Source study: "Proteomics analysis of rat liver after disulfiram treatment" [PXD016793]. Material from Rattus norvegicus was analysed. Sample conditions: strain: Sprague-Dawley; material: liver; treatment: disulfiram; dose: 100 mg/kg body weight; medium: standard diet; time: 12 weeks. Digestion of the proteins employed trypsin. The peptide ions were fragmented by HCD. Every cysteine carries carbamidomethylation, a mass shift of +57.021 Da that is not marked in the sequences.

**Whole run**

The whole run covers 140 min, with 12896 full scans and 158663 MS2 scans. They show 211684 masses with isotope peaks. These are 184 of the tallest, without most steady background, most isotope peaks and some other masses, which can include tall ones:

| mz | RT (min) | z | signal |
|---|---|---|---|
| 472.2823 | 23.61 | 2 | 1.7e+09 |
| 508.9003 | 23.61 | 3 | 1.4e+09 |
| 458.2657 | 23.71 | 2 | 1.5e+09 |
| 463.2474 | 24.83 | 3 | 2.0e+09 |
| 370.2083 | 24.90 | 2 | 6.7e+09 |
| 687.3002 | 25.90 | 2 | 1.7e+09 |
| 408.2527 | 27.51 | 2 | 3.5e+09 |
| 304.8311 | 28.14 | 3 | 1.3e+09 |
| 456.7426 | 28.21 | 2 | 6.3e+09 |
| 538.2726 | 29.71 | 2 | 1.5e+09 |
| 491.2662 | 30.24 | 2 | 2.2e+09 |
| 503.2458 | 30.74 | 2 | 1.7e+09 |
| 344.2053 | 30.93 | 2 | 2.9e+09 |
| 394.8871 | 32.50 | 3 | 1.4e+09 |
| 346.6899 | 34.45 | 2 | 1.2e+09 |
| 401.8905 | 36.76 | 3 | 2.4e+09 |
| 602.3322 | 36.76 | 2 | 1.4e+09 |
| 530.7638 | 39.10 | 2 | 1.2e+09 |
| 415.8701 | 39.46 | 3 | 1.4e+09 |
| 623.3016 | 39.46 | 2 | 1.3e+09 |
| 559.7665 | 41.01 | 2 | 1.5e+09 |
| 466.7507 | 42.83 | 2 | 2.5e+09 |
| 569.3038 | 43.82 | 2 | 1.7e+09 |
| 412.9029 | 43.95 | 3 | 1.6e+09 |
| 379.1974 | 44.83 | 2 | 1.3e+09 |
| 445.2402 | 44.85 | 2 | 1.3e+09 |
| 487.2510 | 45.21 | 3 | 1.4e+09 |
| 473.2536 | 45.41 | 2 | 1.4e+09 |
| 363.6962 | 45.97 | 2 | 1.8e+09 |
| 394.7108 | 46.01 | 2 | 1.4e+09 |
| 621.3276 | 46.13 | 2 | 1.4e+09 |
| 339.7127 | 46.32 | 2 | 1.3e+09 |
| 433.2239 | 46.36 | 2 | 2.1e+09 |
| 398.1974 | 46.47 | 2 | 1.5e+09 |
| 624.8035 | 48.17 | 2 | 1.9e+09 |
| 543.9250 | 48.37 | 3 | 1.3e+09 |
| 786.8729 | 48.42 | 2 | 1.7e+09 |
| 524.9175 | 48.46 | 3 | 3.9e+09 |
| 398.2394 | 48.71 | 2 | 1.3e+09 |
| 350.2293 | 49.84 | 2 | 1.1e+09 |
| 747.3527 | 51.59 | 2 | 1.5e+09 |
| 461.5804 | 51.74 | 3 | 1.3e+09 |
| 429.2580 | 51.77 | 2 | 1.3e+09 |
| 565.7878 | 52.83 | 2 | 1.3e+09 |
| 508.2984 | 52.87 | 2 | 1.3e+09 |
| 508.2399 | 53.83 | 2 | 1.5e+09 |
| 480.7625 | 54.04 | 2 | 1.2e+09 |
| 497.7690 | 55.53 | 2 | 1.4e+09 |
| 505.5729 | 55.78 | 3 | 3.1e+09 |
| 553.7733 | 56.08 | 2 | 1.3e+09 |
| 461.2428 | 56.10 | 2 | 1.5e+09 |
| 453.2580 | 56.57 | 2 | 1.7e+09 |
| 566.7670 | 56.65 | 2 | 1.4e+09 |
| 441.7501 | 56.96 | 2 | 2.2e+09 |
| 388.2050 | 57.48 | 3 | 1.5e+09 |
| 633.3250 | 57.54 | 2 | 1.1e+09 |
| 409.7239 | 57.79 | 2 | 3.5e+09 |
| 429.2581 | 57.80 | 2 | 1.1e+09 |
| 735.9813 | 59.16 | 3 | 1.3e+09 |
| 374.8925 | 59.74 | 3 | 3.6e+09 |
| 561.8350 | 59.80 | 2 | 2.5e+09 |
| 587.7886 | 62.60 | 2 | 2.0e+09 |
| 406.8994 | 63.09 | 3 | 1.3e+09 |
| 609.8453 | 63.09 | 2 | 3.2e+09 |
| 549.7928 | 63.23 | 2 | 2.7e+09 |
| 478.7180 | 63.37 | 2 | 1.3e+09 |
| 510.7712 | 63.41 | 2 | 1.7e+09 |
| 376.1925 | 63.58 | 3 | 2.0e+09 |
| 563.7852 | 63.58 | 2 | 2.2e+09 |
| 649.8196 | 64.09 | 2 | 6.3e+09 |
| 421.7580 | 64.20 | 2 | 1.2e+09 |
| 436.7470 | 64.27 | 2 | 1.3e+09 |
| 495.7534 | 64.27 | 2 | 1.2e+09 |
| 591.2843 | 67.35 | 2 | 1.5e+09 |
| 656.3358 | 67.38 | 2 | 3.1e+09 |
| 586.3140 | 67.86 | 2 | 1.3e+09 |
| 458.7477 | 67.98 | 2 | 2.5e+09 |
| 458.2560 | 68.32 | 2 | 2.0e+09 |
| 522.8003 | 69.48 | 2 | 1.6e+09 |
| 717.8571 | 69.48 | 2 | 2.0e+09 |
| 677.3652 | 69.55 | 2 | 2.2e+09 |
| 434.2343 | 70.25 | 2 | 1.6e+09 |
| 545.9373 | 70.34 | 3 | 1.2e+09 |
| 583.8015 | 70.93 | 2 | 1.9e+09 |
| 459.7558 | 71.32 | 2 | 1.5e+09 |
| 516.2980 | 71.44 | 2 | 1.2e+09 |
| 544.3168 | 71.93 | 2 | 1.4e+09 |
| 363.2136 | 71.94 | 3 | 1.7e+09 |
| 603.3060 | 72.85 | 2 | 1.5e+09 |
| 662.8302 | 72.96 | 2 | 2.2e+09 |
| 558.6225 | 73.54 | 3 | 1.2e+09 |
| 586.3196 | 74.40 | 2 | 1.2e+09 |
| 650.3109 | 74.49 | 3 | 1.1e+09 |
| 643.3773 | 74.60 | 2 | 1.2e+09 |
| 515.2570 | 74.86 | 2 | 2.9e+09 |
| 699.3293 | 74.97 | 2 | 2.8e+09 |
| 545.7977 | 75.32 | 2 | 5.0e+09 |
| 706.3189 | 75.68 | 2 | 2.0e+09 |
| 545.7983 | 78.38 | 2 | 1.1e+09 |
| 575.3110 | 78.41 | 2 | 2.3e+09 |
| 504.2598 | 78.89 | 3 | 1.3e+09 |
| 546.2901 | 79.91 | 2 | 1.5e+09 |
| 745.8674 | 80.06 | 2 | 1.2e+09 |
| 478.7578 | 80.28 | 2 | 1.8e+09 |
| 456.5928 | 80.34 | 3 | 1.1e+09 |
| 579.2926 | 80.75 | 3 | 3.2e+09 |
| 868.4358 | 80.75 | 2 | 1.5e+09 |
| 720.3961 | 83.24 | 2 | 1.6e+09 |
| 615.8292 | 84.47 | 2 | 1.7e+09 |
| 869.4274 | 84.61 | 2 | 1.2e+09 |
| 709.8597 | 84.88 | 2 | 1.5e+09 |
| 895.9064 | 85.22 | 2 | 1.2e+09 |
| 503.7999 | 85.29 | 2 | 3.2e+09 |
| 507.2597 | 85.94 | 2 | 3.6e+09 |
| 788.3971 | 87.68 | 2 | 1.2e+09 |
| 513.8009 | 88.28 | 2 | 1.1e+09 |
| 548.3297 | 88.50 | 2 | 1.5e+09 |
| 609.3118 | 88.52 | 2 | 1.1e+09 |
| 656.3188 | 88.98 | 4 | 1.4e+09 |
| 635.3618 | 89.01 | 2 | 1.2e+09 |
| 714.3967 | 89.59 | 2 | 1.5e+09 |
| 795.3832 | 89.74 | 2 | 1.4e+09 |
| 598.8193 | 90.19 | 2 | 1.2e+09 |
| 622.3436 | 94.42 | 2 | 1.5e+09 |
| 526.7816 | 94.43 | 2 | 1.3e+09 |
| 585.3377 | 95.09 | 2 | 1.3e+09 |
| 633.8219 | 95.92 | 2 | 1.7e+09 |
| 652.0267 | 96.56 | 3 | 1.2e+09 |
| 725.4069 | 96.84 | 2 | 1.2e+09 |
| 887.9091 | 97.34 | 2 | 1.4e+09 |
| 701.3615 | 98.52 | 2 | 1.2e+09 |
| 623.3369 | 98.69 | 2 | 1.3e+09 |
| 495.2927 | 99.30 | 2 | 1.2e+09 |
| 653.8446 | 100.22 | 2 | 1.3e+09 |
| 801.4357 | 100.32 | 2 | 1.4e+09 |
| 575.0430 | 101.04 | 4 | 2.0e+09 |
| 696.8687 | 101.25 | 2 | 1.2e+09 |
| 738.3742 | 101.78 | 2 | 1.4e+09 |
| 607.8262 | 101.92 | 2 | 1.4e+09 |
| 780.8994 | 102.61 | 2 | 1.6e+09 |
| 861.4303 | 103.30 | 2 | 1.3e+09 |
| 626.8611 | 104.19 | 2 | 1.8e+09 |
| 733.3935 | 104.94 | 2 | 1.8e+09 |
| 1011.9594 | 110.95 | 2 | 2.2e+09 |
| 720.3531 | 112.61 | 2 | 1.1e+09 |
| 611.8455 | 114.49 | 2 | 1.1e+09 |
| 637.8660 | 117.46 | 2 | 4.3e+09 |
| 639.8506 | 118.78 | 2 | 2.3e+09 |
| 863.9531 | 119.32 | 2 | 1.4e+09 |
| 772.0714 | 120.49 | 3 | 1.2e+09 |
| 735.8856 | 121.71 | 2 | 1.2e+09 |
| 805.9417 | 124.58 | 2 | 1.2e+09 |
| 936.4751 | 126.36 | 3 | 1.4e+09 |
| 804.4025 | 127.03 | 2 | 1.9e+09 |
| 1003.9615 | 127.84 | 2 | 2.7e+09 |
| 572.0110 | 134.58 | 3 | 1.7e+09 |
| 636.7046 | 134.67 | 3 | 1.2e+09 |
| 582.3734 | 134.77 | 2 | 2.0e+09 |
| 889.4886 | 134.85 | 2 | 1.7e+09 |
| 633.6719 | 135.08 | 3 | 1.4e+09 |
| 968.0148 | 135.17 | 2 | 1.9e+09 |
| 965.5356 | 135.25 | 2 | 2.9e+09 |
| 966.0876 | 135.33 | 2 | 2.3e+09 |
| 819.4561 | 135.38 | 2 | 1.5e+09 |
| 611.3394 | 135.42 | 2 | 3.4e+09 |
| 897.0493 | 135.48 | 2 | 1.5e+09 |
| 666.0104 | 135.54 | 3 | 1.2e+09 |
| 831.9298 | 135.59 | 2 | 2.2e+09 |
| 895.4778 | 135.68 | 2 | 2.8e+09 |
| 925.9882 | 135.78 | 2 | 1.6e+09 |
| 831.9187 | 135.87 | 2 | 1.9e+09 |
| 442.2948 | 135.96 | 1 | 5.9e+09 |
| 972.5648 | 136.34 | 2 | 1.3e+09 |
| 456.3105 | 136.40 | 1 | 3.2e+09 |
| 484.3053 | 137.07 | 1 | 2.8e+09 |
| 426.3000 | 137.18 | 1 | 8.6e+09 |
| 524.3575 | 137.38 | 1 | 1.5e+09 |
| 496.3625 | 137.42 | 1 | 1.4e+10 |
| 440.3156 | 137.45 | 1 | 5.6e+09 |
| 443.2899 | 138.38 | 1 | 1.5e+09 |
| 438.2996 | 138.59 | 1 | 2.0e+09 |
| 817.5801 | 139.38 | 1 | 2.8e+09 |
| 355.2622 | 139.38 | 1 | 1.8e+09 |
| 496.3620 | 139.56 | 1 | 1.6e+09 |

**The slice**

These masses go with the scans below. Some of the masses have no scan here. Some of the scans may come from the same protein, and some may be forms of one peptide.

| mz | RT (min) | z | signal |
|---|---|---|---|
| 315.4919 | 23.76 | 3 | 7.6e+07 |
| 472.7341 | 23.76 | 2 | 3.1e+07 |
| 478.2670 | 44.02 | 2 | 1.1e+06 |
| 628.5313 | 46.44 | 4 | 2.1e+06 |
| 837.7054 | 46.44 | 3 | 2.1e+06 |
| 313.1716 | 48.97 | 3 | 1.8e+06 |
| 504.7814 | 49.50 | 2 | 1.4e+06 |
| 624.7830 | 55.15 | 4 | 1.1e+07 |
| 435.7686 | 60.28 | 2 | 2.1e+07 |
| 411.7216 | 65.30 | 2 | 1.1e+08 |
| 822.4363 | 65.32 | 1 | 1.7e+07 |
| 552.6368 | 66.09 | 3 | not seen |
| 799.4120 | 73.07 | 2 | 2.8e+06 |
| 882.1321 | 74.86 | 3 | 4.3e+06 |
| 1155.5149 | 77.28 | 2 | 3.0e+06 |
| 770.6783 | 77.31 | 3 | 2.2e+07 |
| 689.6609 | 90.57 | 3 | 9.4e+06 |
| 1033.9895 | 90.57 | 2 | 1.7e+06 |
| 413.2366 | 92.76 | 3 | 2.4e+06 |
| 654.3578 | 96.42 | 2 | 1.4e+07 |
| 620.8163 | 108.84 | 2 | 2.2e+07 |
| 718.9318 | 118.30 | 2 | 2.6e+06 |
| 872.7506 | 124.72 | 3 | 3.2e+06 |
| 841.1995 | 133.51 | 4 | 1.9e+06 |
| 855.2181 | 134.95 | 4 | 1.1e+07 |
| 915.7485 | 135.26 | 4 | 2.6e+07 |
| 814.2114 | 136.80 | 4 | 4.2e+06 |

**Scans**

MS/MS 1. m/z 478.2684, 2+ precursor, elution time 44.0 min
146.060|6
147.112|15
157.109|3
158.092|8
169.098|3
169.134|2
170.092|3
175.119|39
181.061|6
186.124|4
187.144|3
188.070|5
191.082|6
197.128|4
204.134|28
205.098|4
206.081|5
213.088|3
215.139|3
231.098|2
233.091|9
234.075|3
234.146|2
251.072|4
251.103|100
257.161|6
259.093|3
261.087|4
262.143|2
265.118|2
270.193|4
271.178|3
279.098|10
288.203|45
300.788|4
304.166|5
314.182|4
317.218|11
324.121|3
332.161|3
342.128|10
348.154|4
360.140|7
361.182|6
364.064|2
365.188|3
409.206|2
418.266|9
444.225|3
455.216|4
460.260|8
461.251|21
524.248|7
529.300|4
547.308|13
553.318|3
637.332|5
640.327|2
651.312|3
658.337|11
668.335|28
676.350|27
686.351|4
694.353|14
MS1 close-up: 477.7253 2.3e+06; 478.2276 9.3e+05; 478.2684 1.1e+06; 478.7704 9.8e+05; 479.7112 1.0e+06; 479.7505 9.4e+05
Likeliest peptide: RLPGEDLR
Est. probability: 90%
Explained peaks: 175.119: y1; 288.203: y2; 686.351: y6; 270.193: b2; 553.318: b5; 668.335: b6; 157.109: y1-H2O; 158.092: y1-NH3; 271.178: y2-NH3; 651.312: b6-NH3
Likely co-fragmented peptide: DYEETIGK, 2+, precursor 477.72. Ions: 147.112: y1; 204.134: y2; 279.098: b2; 317.218: y3; 418.266: y4; 547.308: y5; 676.350: y6

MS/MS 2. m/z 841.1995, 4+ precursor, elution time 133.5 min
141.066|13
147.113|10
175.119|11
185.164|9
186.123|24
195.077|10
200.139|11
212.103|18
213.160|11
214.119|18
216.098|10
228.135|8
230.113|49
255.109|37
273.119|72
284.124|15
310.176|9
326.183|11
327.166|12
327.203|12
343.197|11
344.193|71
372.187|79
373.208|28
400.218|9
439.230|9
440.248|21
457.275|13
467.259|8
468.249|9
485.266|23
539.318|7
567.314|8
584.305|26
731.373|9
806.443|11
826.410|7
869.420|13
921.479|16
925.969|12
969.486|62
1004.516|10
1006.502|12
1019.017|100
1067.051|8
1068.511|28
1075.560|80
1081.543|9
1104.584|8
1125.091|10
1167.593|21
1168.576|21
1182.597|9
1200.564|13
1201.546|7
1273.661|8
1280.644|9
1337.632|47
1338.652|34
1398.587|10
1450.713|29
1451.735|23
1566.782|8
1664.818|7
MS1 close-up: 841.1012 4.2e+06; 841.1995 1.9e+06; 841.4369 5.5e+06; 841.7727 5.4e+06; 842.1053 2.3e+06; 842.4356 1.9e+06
Likeliest peptide: not identified

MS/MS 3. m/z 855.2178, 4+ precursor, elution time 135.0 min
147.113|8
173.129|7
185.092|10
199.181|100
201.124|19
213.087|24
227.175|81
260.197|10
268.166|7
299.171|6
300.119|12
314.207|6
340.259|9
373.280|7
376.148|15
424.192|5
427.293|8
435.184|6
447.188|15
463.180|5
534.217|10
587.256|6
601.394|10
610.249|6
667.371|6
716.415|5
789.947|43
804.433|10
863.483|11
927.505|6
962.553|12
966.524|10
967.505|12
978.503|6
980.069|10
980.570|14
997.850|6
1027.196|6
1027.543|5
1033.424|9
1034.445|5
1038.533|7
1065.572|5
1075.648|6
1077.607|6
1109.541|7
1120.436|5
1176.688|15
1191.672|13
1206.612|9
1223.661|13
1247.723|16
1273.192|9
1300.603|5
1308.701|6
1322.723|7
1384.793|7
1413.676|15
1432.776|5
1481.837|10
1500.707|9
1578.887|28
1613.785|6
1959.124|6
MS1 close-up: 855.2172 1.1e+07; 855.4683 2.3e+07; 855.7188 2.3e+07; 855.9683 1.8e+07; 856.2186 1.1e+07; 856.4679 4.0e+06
Likeliest peptide: LIISPDYAYGATGHPGIIPPHATLVFDVELLK
Est. probability: 99%
Explained peaks: 147.113: y1; 260.197: y2; 373.280: y3; 601.394: y5; 716.415: y6; 863.483: y7; 962.553: y8; 1075.648: y9; 1176.688: y10; 1247.723: y11; 1384.793: y12; 1481.837: y13; 1578.887: y14; 789.947: y14(2+); 1959.124: y18; 980.069: y18(2+); 1191.672: y23(2+); 1273.192: y24(2+); 1308.701: y25(2+); 997.850: y28(3+); 227.175: b2; 340.259: b3; 427.293: b4; 1613.785: b16; 199.181: a2; 173.129: IS-CO internal; 185.092: SP internal; 201.124: IS internal; 213.087: PD internal; 268.166: PGI internal; 300.119: SPD internal; 314.207: IIS internal; 376.148: PDY internal; 447.188: PDYA internal; 463.180: SPDY internal; 610.249: PDYAY internal; 980.570: y18(2+) M+1

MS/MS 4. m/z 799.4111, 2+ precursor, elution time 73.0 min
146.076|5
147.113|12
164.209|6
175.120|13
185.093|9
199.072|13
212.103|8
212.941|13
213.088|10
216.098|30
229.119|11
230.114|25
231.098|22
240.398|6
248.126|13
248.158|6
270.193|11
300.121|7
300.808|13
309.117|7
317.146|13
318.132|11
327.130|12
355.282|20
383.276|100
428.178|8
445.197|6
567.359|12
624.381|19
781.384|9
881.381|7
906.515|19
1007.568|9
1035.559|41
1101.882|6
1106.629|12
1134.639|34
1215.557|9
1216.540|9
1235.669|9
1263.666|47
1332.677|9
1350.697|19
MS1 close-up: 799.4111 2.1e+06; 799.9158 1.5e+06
Likeliest peptide: RLLPSGPGQEVESQT
Est. probability: 99%
Explained peaks: 248.126: y2; 1215.557: y12; 270.193: b2; 383.276: b3; 567.359: b5; 624.381: b6; 906.515: b9; 1035.559: b10; 1134.639: b11; 1263.666: b12; 1350.697: b13; 230.114: y2-H2O; 231.098: y2-NH3; 317.146: y3-H2O; 318.132: y3-NH3; 1332.677: b13-H2O; 355.282: a3; 1007.568: a10; 1106.629: a11; 1235.669: a12; 185.093: PS internal; 212.103: GPG internal; 216.098: SQ internal; 229.119: EV internal

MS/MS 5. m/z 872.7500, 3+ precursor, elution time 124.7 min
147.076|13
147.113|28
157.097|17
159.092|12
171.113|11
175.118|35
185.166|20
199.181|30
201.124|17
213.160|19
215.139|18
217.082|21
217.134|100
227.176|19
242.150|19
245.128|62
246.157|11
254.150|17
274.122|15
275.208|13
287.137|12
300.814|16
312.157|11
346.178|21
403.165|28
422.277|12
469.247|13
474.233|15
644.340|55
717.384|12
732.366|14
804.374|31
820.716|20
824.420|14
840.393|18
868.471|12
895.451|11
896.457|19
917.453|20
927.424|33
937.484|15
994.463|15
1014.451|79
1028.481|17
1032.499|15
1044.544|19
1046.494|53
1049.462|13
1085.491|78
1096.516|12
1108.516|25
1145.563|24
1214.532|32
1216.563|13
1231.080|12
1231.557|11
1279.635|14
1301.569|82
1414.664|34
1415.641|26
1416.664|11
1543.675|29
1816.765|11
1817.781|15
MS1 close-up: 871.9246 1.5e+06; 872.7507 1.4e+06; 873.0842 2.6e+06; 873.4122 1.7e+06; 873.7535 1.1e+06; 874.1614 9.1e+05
Likeliest peptide: GVPFTQGICLELSEASSCEEFKK
Est. probability: 99%
Explained peaks: 147.113: y1; 275.208: y2; 422.277: y3; 840.393: y6; 927.424: y7; 1014.451: y8; 1085.491: y9; 1214.532: y10; 1301.569: y11; 1414.664: y12; 1108.516: y19(2+); 820.716: y21(3+); 157.097: b2; 254.150: b3; 287.137: TQG internal; 346.178: PFT internal; 403.165: CLE internal; 474.233: PFTQ internal; 644.340: PFTQGI internal

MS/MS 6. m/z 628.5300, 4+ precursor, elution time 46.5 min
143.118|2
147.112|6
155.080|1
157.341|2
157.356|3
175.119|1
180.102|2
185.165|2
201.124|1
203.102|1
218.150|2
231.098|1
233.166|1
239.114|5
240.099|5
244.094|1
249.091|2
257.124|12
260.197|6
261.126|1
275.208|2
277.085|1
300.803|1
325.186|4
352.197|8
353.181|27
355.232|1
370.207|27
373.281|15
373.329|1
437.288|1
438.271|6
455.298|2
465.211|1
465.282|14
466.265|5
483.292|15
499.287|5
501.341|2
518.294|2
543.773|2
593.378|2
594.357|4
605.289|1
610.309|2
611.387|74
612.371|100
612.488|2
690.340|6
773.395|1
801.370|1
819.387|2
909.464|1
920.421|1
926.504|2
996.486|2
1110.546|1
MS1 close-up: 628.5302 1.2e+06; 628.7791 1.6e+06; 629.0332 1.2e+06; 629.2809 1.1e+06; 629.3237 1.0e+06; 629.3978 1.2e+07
Likeliest peptide: M(ox)ETEEVKEQINEDTEGDGGEKK
Est. probability: 90%
Explained peaks: 147.112: y1; 275.208: y2; 518.294: y5; 690.340: y7; 819.387: y8; 920.421: y9; 277.085: b2; 801.370: y8-H2O; 249.091: a2

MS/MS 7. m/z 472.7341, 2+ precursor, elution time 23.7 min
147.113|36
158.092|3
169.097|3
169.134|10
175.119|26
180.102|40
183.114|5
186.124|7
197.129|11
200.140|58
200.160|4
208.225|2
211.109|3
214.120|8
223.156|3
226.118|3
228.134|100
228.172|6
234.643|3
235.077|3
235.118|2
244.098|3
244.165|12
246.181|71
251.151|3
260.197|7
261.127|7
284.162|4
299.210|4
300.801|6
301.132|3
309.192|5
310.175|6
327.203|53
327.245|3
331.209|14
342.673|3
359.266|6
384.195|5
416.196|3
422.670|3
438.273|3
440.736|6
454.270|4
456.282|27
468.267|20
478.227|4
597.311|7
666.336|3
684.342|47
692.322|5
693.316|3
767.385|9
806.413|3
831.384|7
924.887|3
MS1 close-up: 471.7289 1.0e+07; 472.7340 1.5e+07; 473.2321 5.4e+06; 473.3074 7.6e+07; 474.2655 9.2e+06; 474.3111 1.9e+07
Likeliest peptide: LM(ox)SEHGVR
Est. probability: 99%
Explained peaks: 175.119: y1; 331.209: y3; 468.267: y4; 597.311: y5; 684.342: y6; 342.673: y6(2+); 831.384: y7; 416.196: y7(2+); 261.127: b2; 158.092: y1-NH3; 666.336: y6-H2O; 767.385: y7-CH4SO; 384.195: y7-CH4SO(2+); 197.129: b2-CH4SO; 284.162: b3-CH4SO; 440.736: precursor-CH4SO(2+)

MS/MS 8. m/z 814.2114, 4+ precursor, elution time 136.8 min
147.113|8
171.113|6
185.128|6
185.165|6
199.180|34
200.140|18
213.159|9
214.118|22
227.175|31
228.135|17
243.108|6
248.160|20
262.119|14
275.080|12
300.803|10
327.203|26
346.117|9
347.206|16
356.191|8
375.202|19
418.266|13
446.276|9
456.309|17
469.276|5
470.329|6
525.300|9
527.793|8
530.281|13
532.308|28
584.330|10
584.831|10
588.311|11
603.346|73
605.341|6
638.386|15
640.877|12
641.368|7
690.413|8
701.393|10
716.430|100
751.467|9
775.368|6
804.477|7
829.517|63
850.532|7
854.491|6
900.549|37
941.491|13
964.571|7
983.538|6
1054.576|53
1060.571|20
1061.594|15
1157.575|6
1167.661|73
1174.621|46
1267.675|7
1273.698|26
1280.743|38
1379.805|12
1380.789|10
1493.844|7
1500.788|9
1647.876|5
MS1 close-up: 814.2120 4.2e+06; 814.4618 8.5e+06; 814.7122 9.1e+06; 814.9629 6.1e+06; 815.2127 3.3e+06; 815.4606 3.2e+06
Likeliest peptide: LLTSDPKVEAILVNIFGGIVNCAIIANGITK
Est. probability: 99%
Explained peaks: 147.113: y1; 248.160: y2; 418.266: y4; 532.308: y5; 603.346: y6; 716.430: y7; 829.517: y8; 900.549: y9; 1060.571: y10; 1174.621: y11; 1273.698: y12; 1647.876: y16; 227.175: b2; 530.281: b5; 854.491: b8; 983.538: b9; 1054.576: b10; 527.793: b10(2+); 1167.661: b11; 584.330: b11(2+); 1280.743: b12; 640.877: b12(2+); 1379.805: b13; 690.413: b13(2+); 1493.844: b14; 199.180: a2; 171.113: GI internal; 185.128: AI internal; 185.165: LV-CO internal; 200.140: NI-CO internal; 213.159: LV internal; 214.118: VN internal; 228.135: NI internal; 243.108: ANG internal; 262.119: FGG internal; 275.080: NC internal; 327.203: LVN internal; 346.117: NCA internal; 356.191: IANG internal; 375.202: NIF internal; 525.300: PKVEA internal; 638.386: PKVEAI internal; 584.831: b11(2+) M+1

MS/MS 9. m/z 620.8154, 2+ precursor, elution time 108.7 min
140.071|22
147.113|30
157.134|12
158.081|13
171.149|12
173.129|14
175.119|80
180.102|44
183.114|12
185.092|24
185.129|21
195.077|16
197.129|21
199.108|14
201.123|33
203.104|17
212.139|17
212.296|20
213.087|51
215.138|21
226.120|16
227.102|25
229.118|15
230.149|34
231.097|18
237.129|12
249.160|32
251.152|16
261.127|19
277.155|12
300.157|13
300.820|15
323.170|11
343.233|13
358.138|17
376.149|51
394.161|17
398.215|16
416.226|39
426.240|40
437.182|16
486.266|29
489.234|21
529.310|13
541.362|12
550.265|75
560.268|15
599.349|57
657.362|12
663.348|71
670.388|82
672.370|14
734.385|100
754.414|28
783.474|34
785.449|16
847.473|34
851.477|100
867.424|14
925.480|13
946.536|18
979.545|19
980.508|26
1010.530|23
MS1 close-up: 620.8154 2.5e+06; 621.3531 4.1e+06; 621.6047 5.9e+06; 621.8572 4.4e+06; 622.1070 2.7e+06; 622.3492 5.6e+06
Likeliest peptide: ETYLAILM(ox)DR
Est. probability: 99%
Explained peaks: 175.119: y1; 437.182: y3; 550.265: y4; 663.348: y5; 734.385: y6; 847.473: y7; 1010.530: y8; 231.097: b2; 394.161: b3; 486.266: y4-CH4SO; 599.349: y5-CH4SO; 323.170: y5-H2O(2+); 670.388: y6-CH4SO; 783.474: y7-CH4SO; 946.536: y8-CH4SO; 213.087: b2-H2O; 376.149: b3-H2O; 489.234: b4-H2O; 560.268: b5-H2O; 203.104: a2

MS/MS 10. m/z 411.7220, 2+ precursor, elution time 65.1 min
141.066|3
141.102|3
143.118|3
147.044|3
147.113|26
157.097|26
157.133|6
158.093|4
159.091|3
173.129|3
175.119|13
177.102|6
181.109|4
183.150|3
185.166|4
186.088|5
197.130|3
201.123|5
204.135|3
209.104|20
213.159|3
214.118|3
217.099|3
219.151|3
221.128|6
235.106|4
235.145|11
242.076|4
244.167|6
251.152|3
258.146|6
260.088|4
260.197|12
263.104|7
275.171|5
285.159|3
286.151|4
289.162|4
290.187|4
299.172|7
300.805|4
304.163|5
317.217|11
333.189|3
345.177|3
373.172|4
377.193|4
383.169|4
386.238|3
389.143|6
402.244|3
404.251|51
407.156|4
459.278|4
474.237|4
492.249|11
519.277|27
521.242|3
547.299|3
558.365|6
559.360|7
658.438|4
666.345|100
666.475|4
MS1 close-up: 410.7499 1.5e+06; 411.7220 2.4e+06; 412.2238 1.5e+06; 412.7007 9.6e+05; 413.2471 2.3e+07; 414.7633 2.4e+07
Likeliest peptide: GVFDSGLK
Est. probability: 99%
Explained peaks: 147.113: y1; 260.197: y2; 317.217: y3; 404.251: y4; 519.277: y5; 666.345: y6; 157.097: b2; 304.163: b3; 386.238: y4-H2O; 286.151: b3-H2O; 235.106: FD-CO internal; 242.076: DSG-H2O internal; 258.146: SGL internal; 260.088: DSG internal; 263.104: FD internal; 373.172: DSGL internal; 407.156: FDSG internal

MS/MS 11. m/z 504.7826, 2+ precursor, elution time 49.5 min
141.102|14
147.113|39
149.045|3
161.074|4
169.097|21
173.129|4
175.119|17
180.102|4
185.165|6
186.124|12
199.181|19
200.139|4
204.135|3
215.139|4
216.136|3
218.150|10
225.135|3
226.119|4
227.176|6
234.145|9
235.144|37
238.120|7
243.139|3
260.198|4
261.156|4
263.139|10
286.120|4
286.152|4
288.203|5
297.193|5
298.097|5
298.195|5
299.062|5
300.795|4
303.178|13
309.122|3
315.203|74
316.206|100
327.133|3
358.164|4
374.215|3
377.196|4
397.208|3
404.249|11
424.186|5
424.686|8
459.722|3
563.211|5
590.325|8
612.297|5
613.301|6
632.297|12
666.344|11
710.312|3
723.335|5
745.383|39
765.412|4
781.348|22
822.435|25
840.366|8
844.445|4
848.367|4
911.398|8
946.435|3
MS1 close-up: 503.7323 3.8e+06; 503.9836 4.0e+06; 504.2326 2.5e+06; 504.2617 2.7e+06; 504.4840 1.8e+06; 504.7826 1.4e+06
Likeliest peptide: GKGVFDSGLK selected as M+1
Est. probability: 99%
Explained peaks: 147.113: y1; 260.198: y2; 404.249: y4; 666.344: y6; 765.412: y7; 822.435: y8; 186.124: b2; 169.097: b2-NH3; 225.135: b3-H2O; 226.119: b3-NH3

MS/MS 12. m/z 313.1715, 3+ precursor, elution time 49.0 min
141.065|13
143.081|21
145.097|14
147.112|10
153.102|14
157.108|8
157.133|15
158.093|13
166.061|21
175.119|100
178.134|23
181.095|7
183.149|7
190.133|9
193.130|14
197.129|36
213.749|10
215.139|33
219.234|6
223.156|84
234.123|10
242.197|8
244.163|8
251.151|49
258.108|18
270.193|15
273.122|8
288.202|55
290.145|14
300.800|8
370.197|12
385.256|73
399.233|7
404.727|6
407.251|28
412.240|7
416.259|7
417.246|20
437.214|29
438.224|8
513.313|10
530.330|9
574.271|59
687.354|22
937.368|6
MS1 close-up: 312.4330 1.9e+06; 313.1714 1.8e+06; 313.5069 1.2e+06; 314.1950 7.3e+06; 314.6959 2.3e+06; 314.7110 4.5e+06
Likeliest peptide: LHIHFDR
Est. probability: 99%
Explained peaks: 175.119: y1; 290.145: y2; 437.214: y3; 574.271: y4; 687.354: y5; 251.151: b2; 157.108: y1-H2O; 158.093: y1-NH3; 273.122: y2-NH3; 223.156: a2

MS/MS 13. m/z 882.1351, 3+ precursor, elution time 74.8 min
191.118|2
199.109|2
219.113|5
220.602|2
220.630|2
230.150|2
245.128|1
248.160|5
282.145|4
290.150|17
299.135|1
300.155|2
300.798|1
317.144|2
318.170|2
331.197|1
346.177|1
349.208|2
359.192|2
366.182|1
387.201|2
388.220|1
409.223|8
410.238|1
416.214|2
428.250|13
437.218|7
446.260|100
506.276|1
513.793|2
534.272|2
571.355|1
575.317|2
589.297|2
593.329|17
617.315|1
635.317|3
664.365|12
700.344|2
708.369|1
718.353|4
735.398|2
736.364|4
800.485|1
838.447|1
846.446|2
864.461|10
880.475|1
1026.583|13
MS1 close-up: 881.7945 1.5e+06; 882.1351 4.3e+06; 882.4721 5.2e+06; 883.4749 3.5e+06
Likeliest peptide: TTNVVEESKDAGATTIPETKPEVVK selected as M+1
Est. probability: 60%
Next best: something else, probability 40%
Explained peaks: 800.485: y7; 1026.583: y9; 513.793: y9(2+); 317.144: b3; 416.214: b4; 299.135: b3-H2O; 388.220: a4

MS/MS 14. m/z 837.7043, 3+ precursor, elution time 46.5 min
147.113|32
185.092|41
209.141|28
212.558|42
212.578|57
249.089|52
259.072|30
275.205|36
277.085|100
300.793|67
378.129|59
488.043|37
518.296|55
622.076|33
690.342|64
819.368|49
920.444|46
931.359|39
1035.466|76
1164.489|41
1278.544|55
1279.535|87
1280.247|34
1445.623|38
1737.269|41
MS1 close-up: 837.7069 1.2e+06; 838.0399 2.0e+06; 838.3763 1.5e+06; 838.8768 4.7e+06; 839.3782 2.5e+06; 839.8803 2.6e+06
The same neutral mass as scan 6, at another charge and at about the same time. Shared peaks include scan 6's b2, y1, y2, y5, y7 and y8.
Likeliest peptide: M(ox)ETEEVKEQINEDTEGDGGEKK
Est. probability: 99%
Explained peaks: 147.113: y1; 275.205: y2; 518.296: y5; 690.342: y7; 819.368: y8; 920.444: y9; 1035.466: y10; 1164.489: y11; 1278.544: y12; 277.085: b2; 378.129: b3; 259.072: b2-H2O; 249.089: a2

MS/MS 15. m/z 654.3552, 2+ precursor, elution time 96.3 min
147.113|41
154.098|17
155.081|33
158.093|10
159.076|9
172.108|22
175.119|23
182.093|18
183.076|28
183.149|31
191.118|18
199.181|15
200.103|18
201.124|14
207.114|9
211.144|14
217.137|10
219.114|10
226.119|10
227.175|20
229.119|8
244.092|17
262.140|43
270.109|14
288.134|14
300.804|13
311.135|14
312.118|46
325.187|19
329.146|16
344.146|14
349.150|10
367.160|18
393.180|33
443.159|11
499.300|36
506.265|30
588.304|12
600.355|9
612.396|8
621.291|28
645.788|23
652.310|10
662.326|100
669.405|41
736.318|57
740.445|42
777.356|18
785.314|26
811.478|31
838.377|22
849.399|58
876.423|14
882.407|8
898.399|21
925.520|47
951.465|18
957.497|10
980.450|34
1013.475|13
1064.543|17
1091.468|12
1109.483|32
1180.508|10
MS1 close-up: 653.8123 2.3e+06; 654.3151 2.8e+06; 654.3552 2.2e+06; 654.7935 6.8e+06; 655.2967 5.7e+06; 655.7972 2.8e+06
Likeliest peptide: GDPLNAAGLPLNR
Est. probability: 99%
Explained peaks: 175.119: y1; 499.300: y4; 669.405: y6; 740.445: y7; 811.478: y8; 925.520: y9; 270.109: b3; 158.093: y1-NH3; 621.291: b7-H2O
Likely co-fragmented peptide: QAEMLDDLMDK, 2+, precursor 654.79. Ions: 147.113: y1; 200.103: b2; 262.140: y2; 329.146: b3; 393.180: y3; 506.265: y4; 736.318: y6; 849.399: y7; 980.450: y8; 1109.483: y9

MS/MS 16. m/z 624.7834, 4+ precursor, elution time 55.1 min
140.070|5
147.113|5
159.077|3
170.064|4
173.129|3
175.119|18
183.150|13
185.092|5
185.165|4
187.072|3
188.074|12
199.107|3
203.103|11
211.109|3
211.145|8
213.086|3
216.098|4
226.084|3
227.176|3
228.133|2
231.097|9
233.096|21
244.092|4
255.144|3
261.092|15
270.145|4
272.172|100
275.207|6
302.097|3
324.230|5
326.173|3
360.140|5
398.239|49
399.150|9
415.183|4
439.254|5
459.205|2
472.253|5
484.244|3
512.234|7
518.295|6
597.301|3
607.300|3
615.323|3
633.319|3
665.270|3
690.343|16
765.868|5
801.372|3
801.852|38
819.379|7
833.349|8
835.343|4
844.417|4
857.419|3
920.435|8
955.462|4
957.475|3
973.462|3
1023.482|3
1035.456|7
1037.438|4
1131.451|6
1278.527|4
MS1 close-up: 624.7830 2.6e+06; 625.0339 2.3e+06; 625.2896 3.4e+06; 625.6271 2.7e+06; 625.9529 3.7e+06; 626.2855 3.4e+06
Likeliest peptide: METEEVKEQINEDTEGDGGEKK selected as M+1
Est. probability: 90%
Explained peaks: 147.113: y1; 275.207: y2; 518.295: y5; 633.319: y6; 690.343: y7; 819.379: y8; 920.435: y9; 1035.456: y10; 1278.527: y12; 261.092: b2; 801.372: y8-H2O; 1037.438: b19-H2O(2+); 233.096: a2

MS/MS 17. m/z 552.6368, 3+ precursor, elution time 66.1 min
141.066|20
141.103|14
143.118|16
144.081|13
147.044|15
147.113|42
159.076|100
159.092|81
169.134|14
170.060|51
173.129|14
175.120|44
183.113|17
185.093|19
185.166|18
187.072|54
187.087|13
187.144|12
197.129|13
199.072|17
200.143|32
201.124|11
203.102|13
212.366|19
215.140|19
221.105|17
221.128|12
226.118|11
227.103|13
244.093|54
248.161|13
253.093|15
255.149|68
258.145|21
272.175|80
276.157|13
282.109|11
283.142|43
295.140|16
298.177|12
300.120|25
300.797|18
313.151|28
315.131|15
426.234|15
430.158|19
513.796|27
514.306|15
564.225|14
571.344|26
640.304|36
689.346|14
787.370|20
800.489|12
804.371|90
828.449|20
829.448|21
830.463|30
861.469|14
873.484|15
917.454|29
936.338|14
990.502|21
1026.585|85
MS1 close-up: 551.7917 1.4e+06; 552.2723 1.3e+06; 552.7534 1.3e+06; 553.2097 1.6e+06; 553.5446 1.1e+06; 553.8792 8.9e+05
Likeliest peptide: DAGATTIPETKPEVVK
Est. probability: 90%
Explained peaks: 147.113: y1; 173.129: y3(2+); 571.344: y5; 800.489: y7; 1026.585: y9; 513.796: y9(2+); 187.072: b2; 244.093: b3; 315.131: b4; 159.076: a2; 828.449: precursor(2+)

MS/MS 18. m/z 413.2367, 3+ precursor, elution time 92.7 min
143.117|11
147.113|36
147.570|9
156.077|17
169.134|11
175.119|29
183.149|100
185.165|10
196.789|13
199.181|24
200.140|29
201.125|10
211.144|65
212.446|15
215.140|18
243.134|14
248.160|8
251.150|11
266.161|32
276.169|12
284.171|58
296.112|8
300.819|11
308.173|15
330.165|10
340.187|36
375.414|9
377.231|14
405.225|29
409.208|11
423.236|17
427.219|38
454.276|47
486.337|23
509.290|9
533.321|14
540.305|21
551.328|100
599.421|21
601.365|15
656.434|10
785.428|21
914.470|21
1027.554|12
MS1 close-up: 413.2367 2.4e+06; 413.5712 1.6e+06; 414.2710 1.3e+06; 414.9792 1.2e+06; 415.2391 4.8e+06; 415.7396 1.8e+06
Likeliest peptide: LPLESFPGIHK
Est. probability: 99%
Explained peaks: 147.113: y1; 284.171: y2; 454.276: y4; 551.328: y5; 276.169: y5(2+); 785.428: y7; 914.470: y8; 1027.554: y9; 211.144: b2; 540.305: b5; 266.161: y2-H2O; 183.149: a2; 215.140: LE-CO internal; 243.134: LE internal; 251.150: IH internal; 308.173: GIH internal; 330.165: LES internal; 340.187: PLE internal; 405.225: PGIH internal; 427.219: PLES internal

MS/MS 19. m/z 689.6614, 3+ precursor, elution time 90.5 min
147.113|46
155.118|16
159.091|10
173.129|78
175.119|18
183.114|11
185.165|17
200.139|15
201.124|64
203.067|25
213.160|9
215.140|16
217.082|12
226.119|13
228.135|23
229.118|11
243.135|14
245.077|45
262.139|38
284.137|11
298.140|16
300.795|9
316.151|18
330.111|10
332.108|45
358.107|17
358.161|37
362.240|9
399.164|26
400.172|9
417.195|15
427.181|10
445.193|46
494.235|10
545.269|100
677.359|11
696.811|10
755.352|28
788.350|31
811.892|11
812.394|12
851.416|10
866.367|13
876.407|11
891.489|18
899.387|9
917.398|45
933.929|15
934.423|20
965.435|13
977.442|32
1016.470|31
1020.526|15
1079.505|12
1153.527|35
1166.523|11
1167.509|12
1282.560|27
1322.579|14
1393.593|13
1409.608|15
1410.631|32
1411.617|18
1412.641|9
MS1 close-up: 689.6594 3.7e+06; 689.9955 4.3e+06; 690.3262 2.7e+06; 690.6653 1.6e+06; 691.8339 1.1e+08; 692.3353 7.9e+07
Likeliest peptide: LSDELVQEHVEGGEPWDK
Est. probability: 99%
Explained peaks: 147.113: y1; 262.139: y2; 545.269: y4; 788.350: y7; 917.398: y8; 1016.470: y9; 1153.527: y10; 1282.560: y11; 1410.631: y12; 755.352: y13(2+); 811.892: y14(2+); 876.407: y15(2+); 933.929: y16(2+); 977.442: y17(2+); 201.124: b2; 316.151: b3; 445.193: b4; 899.387: y8-H2O; 1393.593: y12-NH3; 696.811: y12-H2O(2+); 183.114: b2-H2O; 298.140: b3-H2O; 427.181: b4-H2O; 173.129: a2; 417.195: a4; 185.165: LV-CO internal; 200.139: VQ-CO internal; 203.067: SD internal; 213.160: LV internal; 215.140: EL-CO internal; 217.082: DE-CO internal; 228.135: VQ internal; 229.118: VE internal; 243.135: EL internal; 245.077: DE internal; 284.137: PW internal; 332.108: SDE internal; 358.161: DEL internal; 399.164: PWD internal; 494.235: VQEH internal; 159.091: imm. W; 812.394: y14(2+) M+1; 934.423: y16(2+) M+1

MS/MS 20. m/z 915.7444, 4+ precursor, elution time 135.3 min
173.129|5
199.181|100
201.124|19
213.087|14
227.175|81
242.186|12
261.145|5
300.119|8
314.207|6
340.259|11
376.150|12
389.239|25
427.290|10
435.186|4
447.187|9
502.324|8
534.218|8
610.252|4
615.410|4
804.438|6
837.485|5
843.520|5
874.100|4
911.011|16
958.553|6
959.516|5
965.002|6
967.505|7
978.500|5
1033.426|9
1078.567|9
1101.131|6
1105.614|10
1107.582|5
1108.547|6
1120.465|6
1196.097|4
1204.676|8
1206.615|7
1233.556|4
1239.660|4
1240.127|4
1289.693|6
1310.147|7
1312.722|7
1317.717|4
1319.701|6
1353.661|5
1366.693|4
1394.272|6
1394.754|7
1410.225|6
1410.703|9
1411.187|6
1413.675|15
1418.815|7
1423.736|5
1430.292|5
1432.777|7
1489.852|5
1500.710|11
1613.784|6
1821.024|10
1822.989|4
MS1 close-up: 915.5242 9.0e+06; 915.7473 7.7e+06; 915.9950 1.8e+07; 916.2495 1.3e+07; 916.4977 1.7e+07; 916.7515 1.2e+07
Relative to scan 3, the neutral mass is about 242.11 Da heavier. Recurring here: that scan's b2, b3, b4 and b16. Moved by the same mass: scan 3's y5 to 843.520 (y7 here), y7 to 1105.614 (y9 here), y8 to 1204.676 (y10 here), y10 to 1418.815 (y12 here), y11 to 1489.852 (y13 here).
Likeliest peptide: LIISPDYAYGATGHPGIIPPHATLVFDVELLKLE
Est. probability: 90%
Explained peaks: 261.145: y2; 389.239: y3; 502.324: y4; 615.410: y5; 843.520: y7; 958.553: y8; 1105.614: y9; 1204.676: y10; 1418.815: y12; 1489.852: y13; 1821.024: y16; 911.011: y16(2+); 1101.131: y20(2+); 1312.722: y25(2+); 1394.272: y26(2+); 1078.567: y30(3+); 1107.582: y31(3+); 227.175: b2; 340.259: b3; 427.290: b4; 1613.784: b16; 199.181: a2; 173.129: IS-CO internal; 201.124: IS internal; 213.087: PD internal; 242.186: LK internal; 300.119: SPD internal; 314.207: IIS internal; 376.150: PDY internal; 447.187: PDYA internal; 610.252: PDYAY internal

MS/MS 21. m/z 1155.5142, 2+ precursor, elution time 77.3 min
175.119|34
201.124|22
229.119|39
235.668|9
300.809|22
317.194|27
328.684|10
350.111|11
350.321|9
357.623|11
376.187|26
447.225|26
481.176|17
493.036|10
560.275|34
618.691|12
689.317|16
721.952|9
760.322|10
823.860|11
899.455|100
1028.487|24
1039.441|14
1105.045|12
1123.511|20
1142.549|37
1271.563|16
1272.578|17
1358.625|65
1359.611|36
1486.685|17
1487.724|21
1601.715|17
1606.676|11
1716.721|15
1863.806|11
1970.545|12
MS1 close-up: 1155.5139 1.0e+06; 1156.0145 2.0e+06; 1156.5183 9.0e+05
Likeliest peptide: DIFAM(ox)DDKSENEPIENEAAR
Est. probability: 99%
Explained peaks: 175.119: y1; 317.194: y3; 560.275: y5; 689.317: y6; 899.455: y8; 1028.487: y9; 1142.549: y10; 1271.563: y11; 1358.625: y12; 1486.685: y13; 1601.715: y14; 1863.806: y16; 229.119: b2; 376.187: b3; 447.225: b4; 1039.441: b9; 201.124: a2; 1123.511: precursor-CH4SO(2+); 481.176: FAM(ox)D internal

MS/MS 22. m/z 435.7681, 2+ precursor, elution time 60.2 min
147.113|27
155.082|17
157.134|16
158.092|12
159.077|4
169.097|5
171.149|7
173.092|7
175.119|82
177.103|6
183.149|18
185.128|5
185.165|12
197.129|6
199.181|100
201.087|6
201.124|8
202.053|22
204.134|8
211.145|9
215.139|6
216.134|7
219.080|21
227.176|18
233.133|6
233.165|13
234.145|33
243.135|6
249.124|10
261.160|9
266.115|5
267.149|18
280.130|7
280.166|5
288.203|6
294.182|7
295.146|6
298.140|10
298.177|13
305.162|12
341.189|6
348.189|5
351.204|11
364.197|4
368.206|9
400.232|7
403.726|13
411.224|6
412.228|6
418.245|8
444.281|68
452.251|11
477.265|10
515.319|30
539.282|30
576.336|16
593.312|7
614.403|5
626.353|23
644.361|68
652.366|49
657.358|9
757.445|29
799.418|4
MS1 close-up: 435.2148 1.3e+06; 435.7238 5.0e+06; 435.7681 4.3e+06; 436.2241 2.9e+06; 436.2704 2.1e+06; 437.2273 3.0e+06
Likeliest peptide: IIEAPISK
Est. probability: 99%
Explained peaks: 147.113: y1; 234.145: y2; 444.281: y4; 515.319: y5; 644.361: y6; 757.445: y7; 227.176: b2; 216.134: y2-H2O; 626.353: y6-H2O; 199.181: a2; 280.130: EAP-H2O internal; 280.166: PIS-H2O internal; 298.140: EAP internal; 298.177: PIS internal; 411.224: IEAP internal

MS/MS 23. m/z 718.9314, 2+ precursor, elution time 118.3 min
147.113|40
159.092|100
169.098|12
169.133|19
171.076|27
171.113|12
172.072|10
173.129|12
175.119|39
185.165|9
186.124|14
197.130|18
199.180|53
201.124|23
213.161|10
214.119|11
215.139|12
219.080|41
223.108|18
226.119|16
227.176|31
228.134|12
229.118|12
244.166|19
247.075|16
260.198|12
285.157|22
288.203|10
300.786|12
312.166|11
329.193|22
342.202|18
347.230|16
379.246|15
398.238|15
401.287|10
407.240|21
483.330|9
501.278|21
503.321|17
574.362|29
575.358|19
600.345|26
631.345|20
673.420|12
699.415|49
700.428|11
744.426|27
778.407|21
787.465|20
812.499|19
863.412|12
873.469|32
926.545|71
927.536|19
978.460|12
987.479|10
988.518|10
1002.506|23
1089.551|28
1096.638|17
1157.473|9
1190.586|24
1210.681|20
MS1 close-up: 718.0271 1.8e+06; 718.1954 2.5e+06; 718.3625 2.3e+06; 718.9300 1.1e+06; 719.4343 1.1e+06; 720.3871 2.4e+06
Likeliest peptide: LLNGINIVVATPGR
Est. probability: 99%
Explained peaks: 175.119: y1; 329.193: y3; 501.278: y5; 600.345: y6; 699.415: y7; 812.499: y8; 926.545: y9; 1096.638: y11; 1210.681: y12; 227.176: b2; 398.238: b4; 312.166: y3-NH3; 199.180: a2; 285.157: LNG internal

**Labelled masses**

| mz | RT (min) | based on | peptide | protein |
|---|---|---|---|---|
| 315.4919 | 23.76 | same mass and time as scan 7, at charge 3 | LM(ox)SEHGVR | Suclg2 |
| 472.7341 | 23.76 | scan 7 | LM(ox)SEHGVR | Suclg2 |
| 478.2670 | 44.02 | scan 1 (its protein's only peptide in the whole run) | RLPGEDLR | Pex10 (rests on one peptide) |
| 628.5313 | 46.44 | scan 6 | M(ox)ETEEVKEQINEDTEGDGGEKK | Hmgn5 |
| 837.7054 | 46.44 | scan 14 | M(ox)ETEEVKEQINEDTEGDGGEKK | Hmgn5 |
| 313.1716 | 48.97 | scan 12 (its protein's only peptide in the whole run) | LHIHFDR | Agpat5 (rests on one peptide) |
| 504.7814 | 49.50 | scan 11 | GKGVFDSGLK selected as M+1 | Suclg2 |
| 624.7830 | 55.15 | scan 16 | METEEVKEQINEDTEGDGGEKK selected as M+1 | Hmgn5 |
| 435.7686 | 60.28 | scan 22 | IIEAPISK | Hmgn5 |
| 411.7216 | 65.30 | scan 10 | GVFDSGLK | Suclg2 |
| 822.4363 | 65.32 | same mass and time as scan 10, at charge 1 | GVFDSGLK | Suclg2 |
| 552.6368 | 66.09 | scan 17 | DAGATTIPETKPEVVK | Hmgn5 |
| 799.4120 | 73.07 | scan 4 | RLLPSGPGQEVESQT | Asmtl |
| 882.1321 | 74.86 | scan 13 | TTNVVEESKDAGATTIPETKPEVVK selected as M+1 (uncertain) | Hmgn5, if the peptide is right |
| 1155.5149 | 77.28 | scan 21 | DIFAM(ox)DDKSENEPIENEAAR | Suclg2 |
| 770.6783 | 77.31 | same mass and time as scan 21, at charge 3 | DIFAM(ox)DDKSENEPIENEAAR | Suclg2 |
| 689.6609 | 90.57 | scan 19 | LSDELVQEHVEGGEPWDK | Asmtl |
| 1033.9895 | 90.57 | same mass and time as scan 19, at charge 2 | LSDELVQEHVEGGEPWDK | Asmtl |
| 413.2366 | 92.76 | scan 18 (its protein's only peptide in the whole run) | LPLESFPGIHK | Fmo4 (rests on one peptide) |
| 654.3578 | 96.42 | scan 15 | GDPLNAAGLPLNR | Asmtl |
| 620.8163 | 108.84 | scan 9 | ETYLAILM(ox)DR | Suclg2 |
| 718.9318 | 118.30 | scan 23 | LLNGINIVVATPGR | Ddx18 |
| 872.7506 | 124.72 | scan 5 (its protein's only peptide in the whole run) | GVPFTQGICLELSEASSCEEFKK | Cd34 (rests on one peptide) |
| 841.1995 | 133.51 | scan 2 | unassigned | - |
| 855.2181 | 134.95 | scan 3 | LIISPDYAYGATGHPGIIPPHATLVFDVELLK | Fkbp1a |
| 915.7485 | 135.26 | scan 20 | LIISPDYAYGATGHPGIIPPHATLVFDVELLKLE | Fkbp1a |
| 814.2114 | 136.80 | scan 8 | LLTSDPKVEAILVNIFGGIVNCAIIANGITK | Suclg2 |

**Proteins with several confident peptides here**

- Scans 3 and 20: 2 peptides of Peptidyl-prolyl cis-trans isomerase FKBP1A (Fkbp1a, Q62658). These scans cover residues 75-108 of its 108 residues.
- Scans 4, 15 and 19: 3 peptides of Acetylserotonin O-methyltransferase-like (Asmtl, A0A8I6AKB0). These scans cover residues 192-209, 229-241 and 249-263 of its 263 residues.
- Scans 6, 14, 16, 17 and 22: 3 peptides of High mobility group nucleosome-binding domain-containing protein 5 (Hmgn5, B4F777). These scans cover residues 54-69 and 84-113 of its 429 residues. Scan 13 may belong here too.
- Scans 7, 8, 9, 10, 11 and 21: 6 peptides of Succinate--CoA ligase [GDP-forming] subunit beta, mitochondrial (Suclg2, A0A8I6AHY6). These scans cover residues 58-65, 102-111, 161-170, 282-301 and 358-388 of its 442 residues.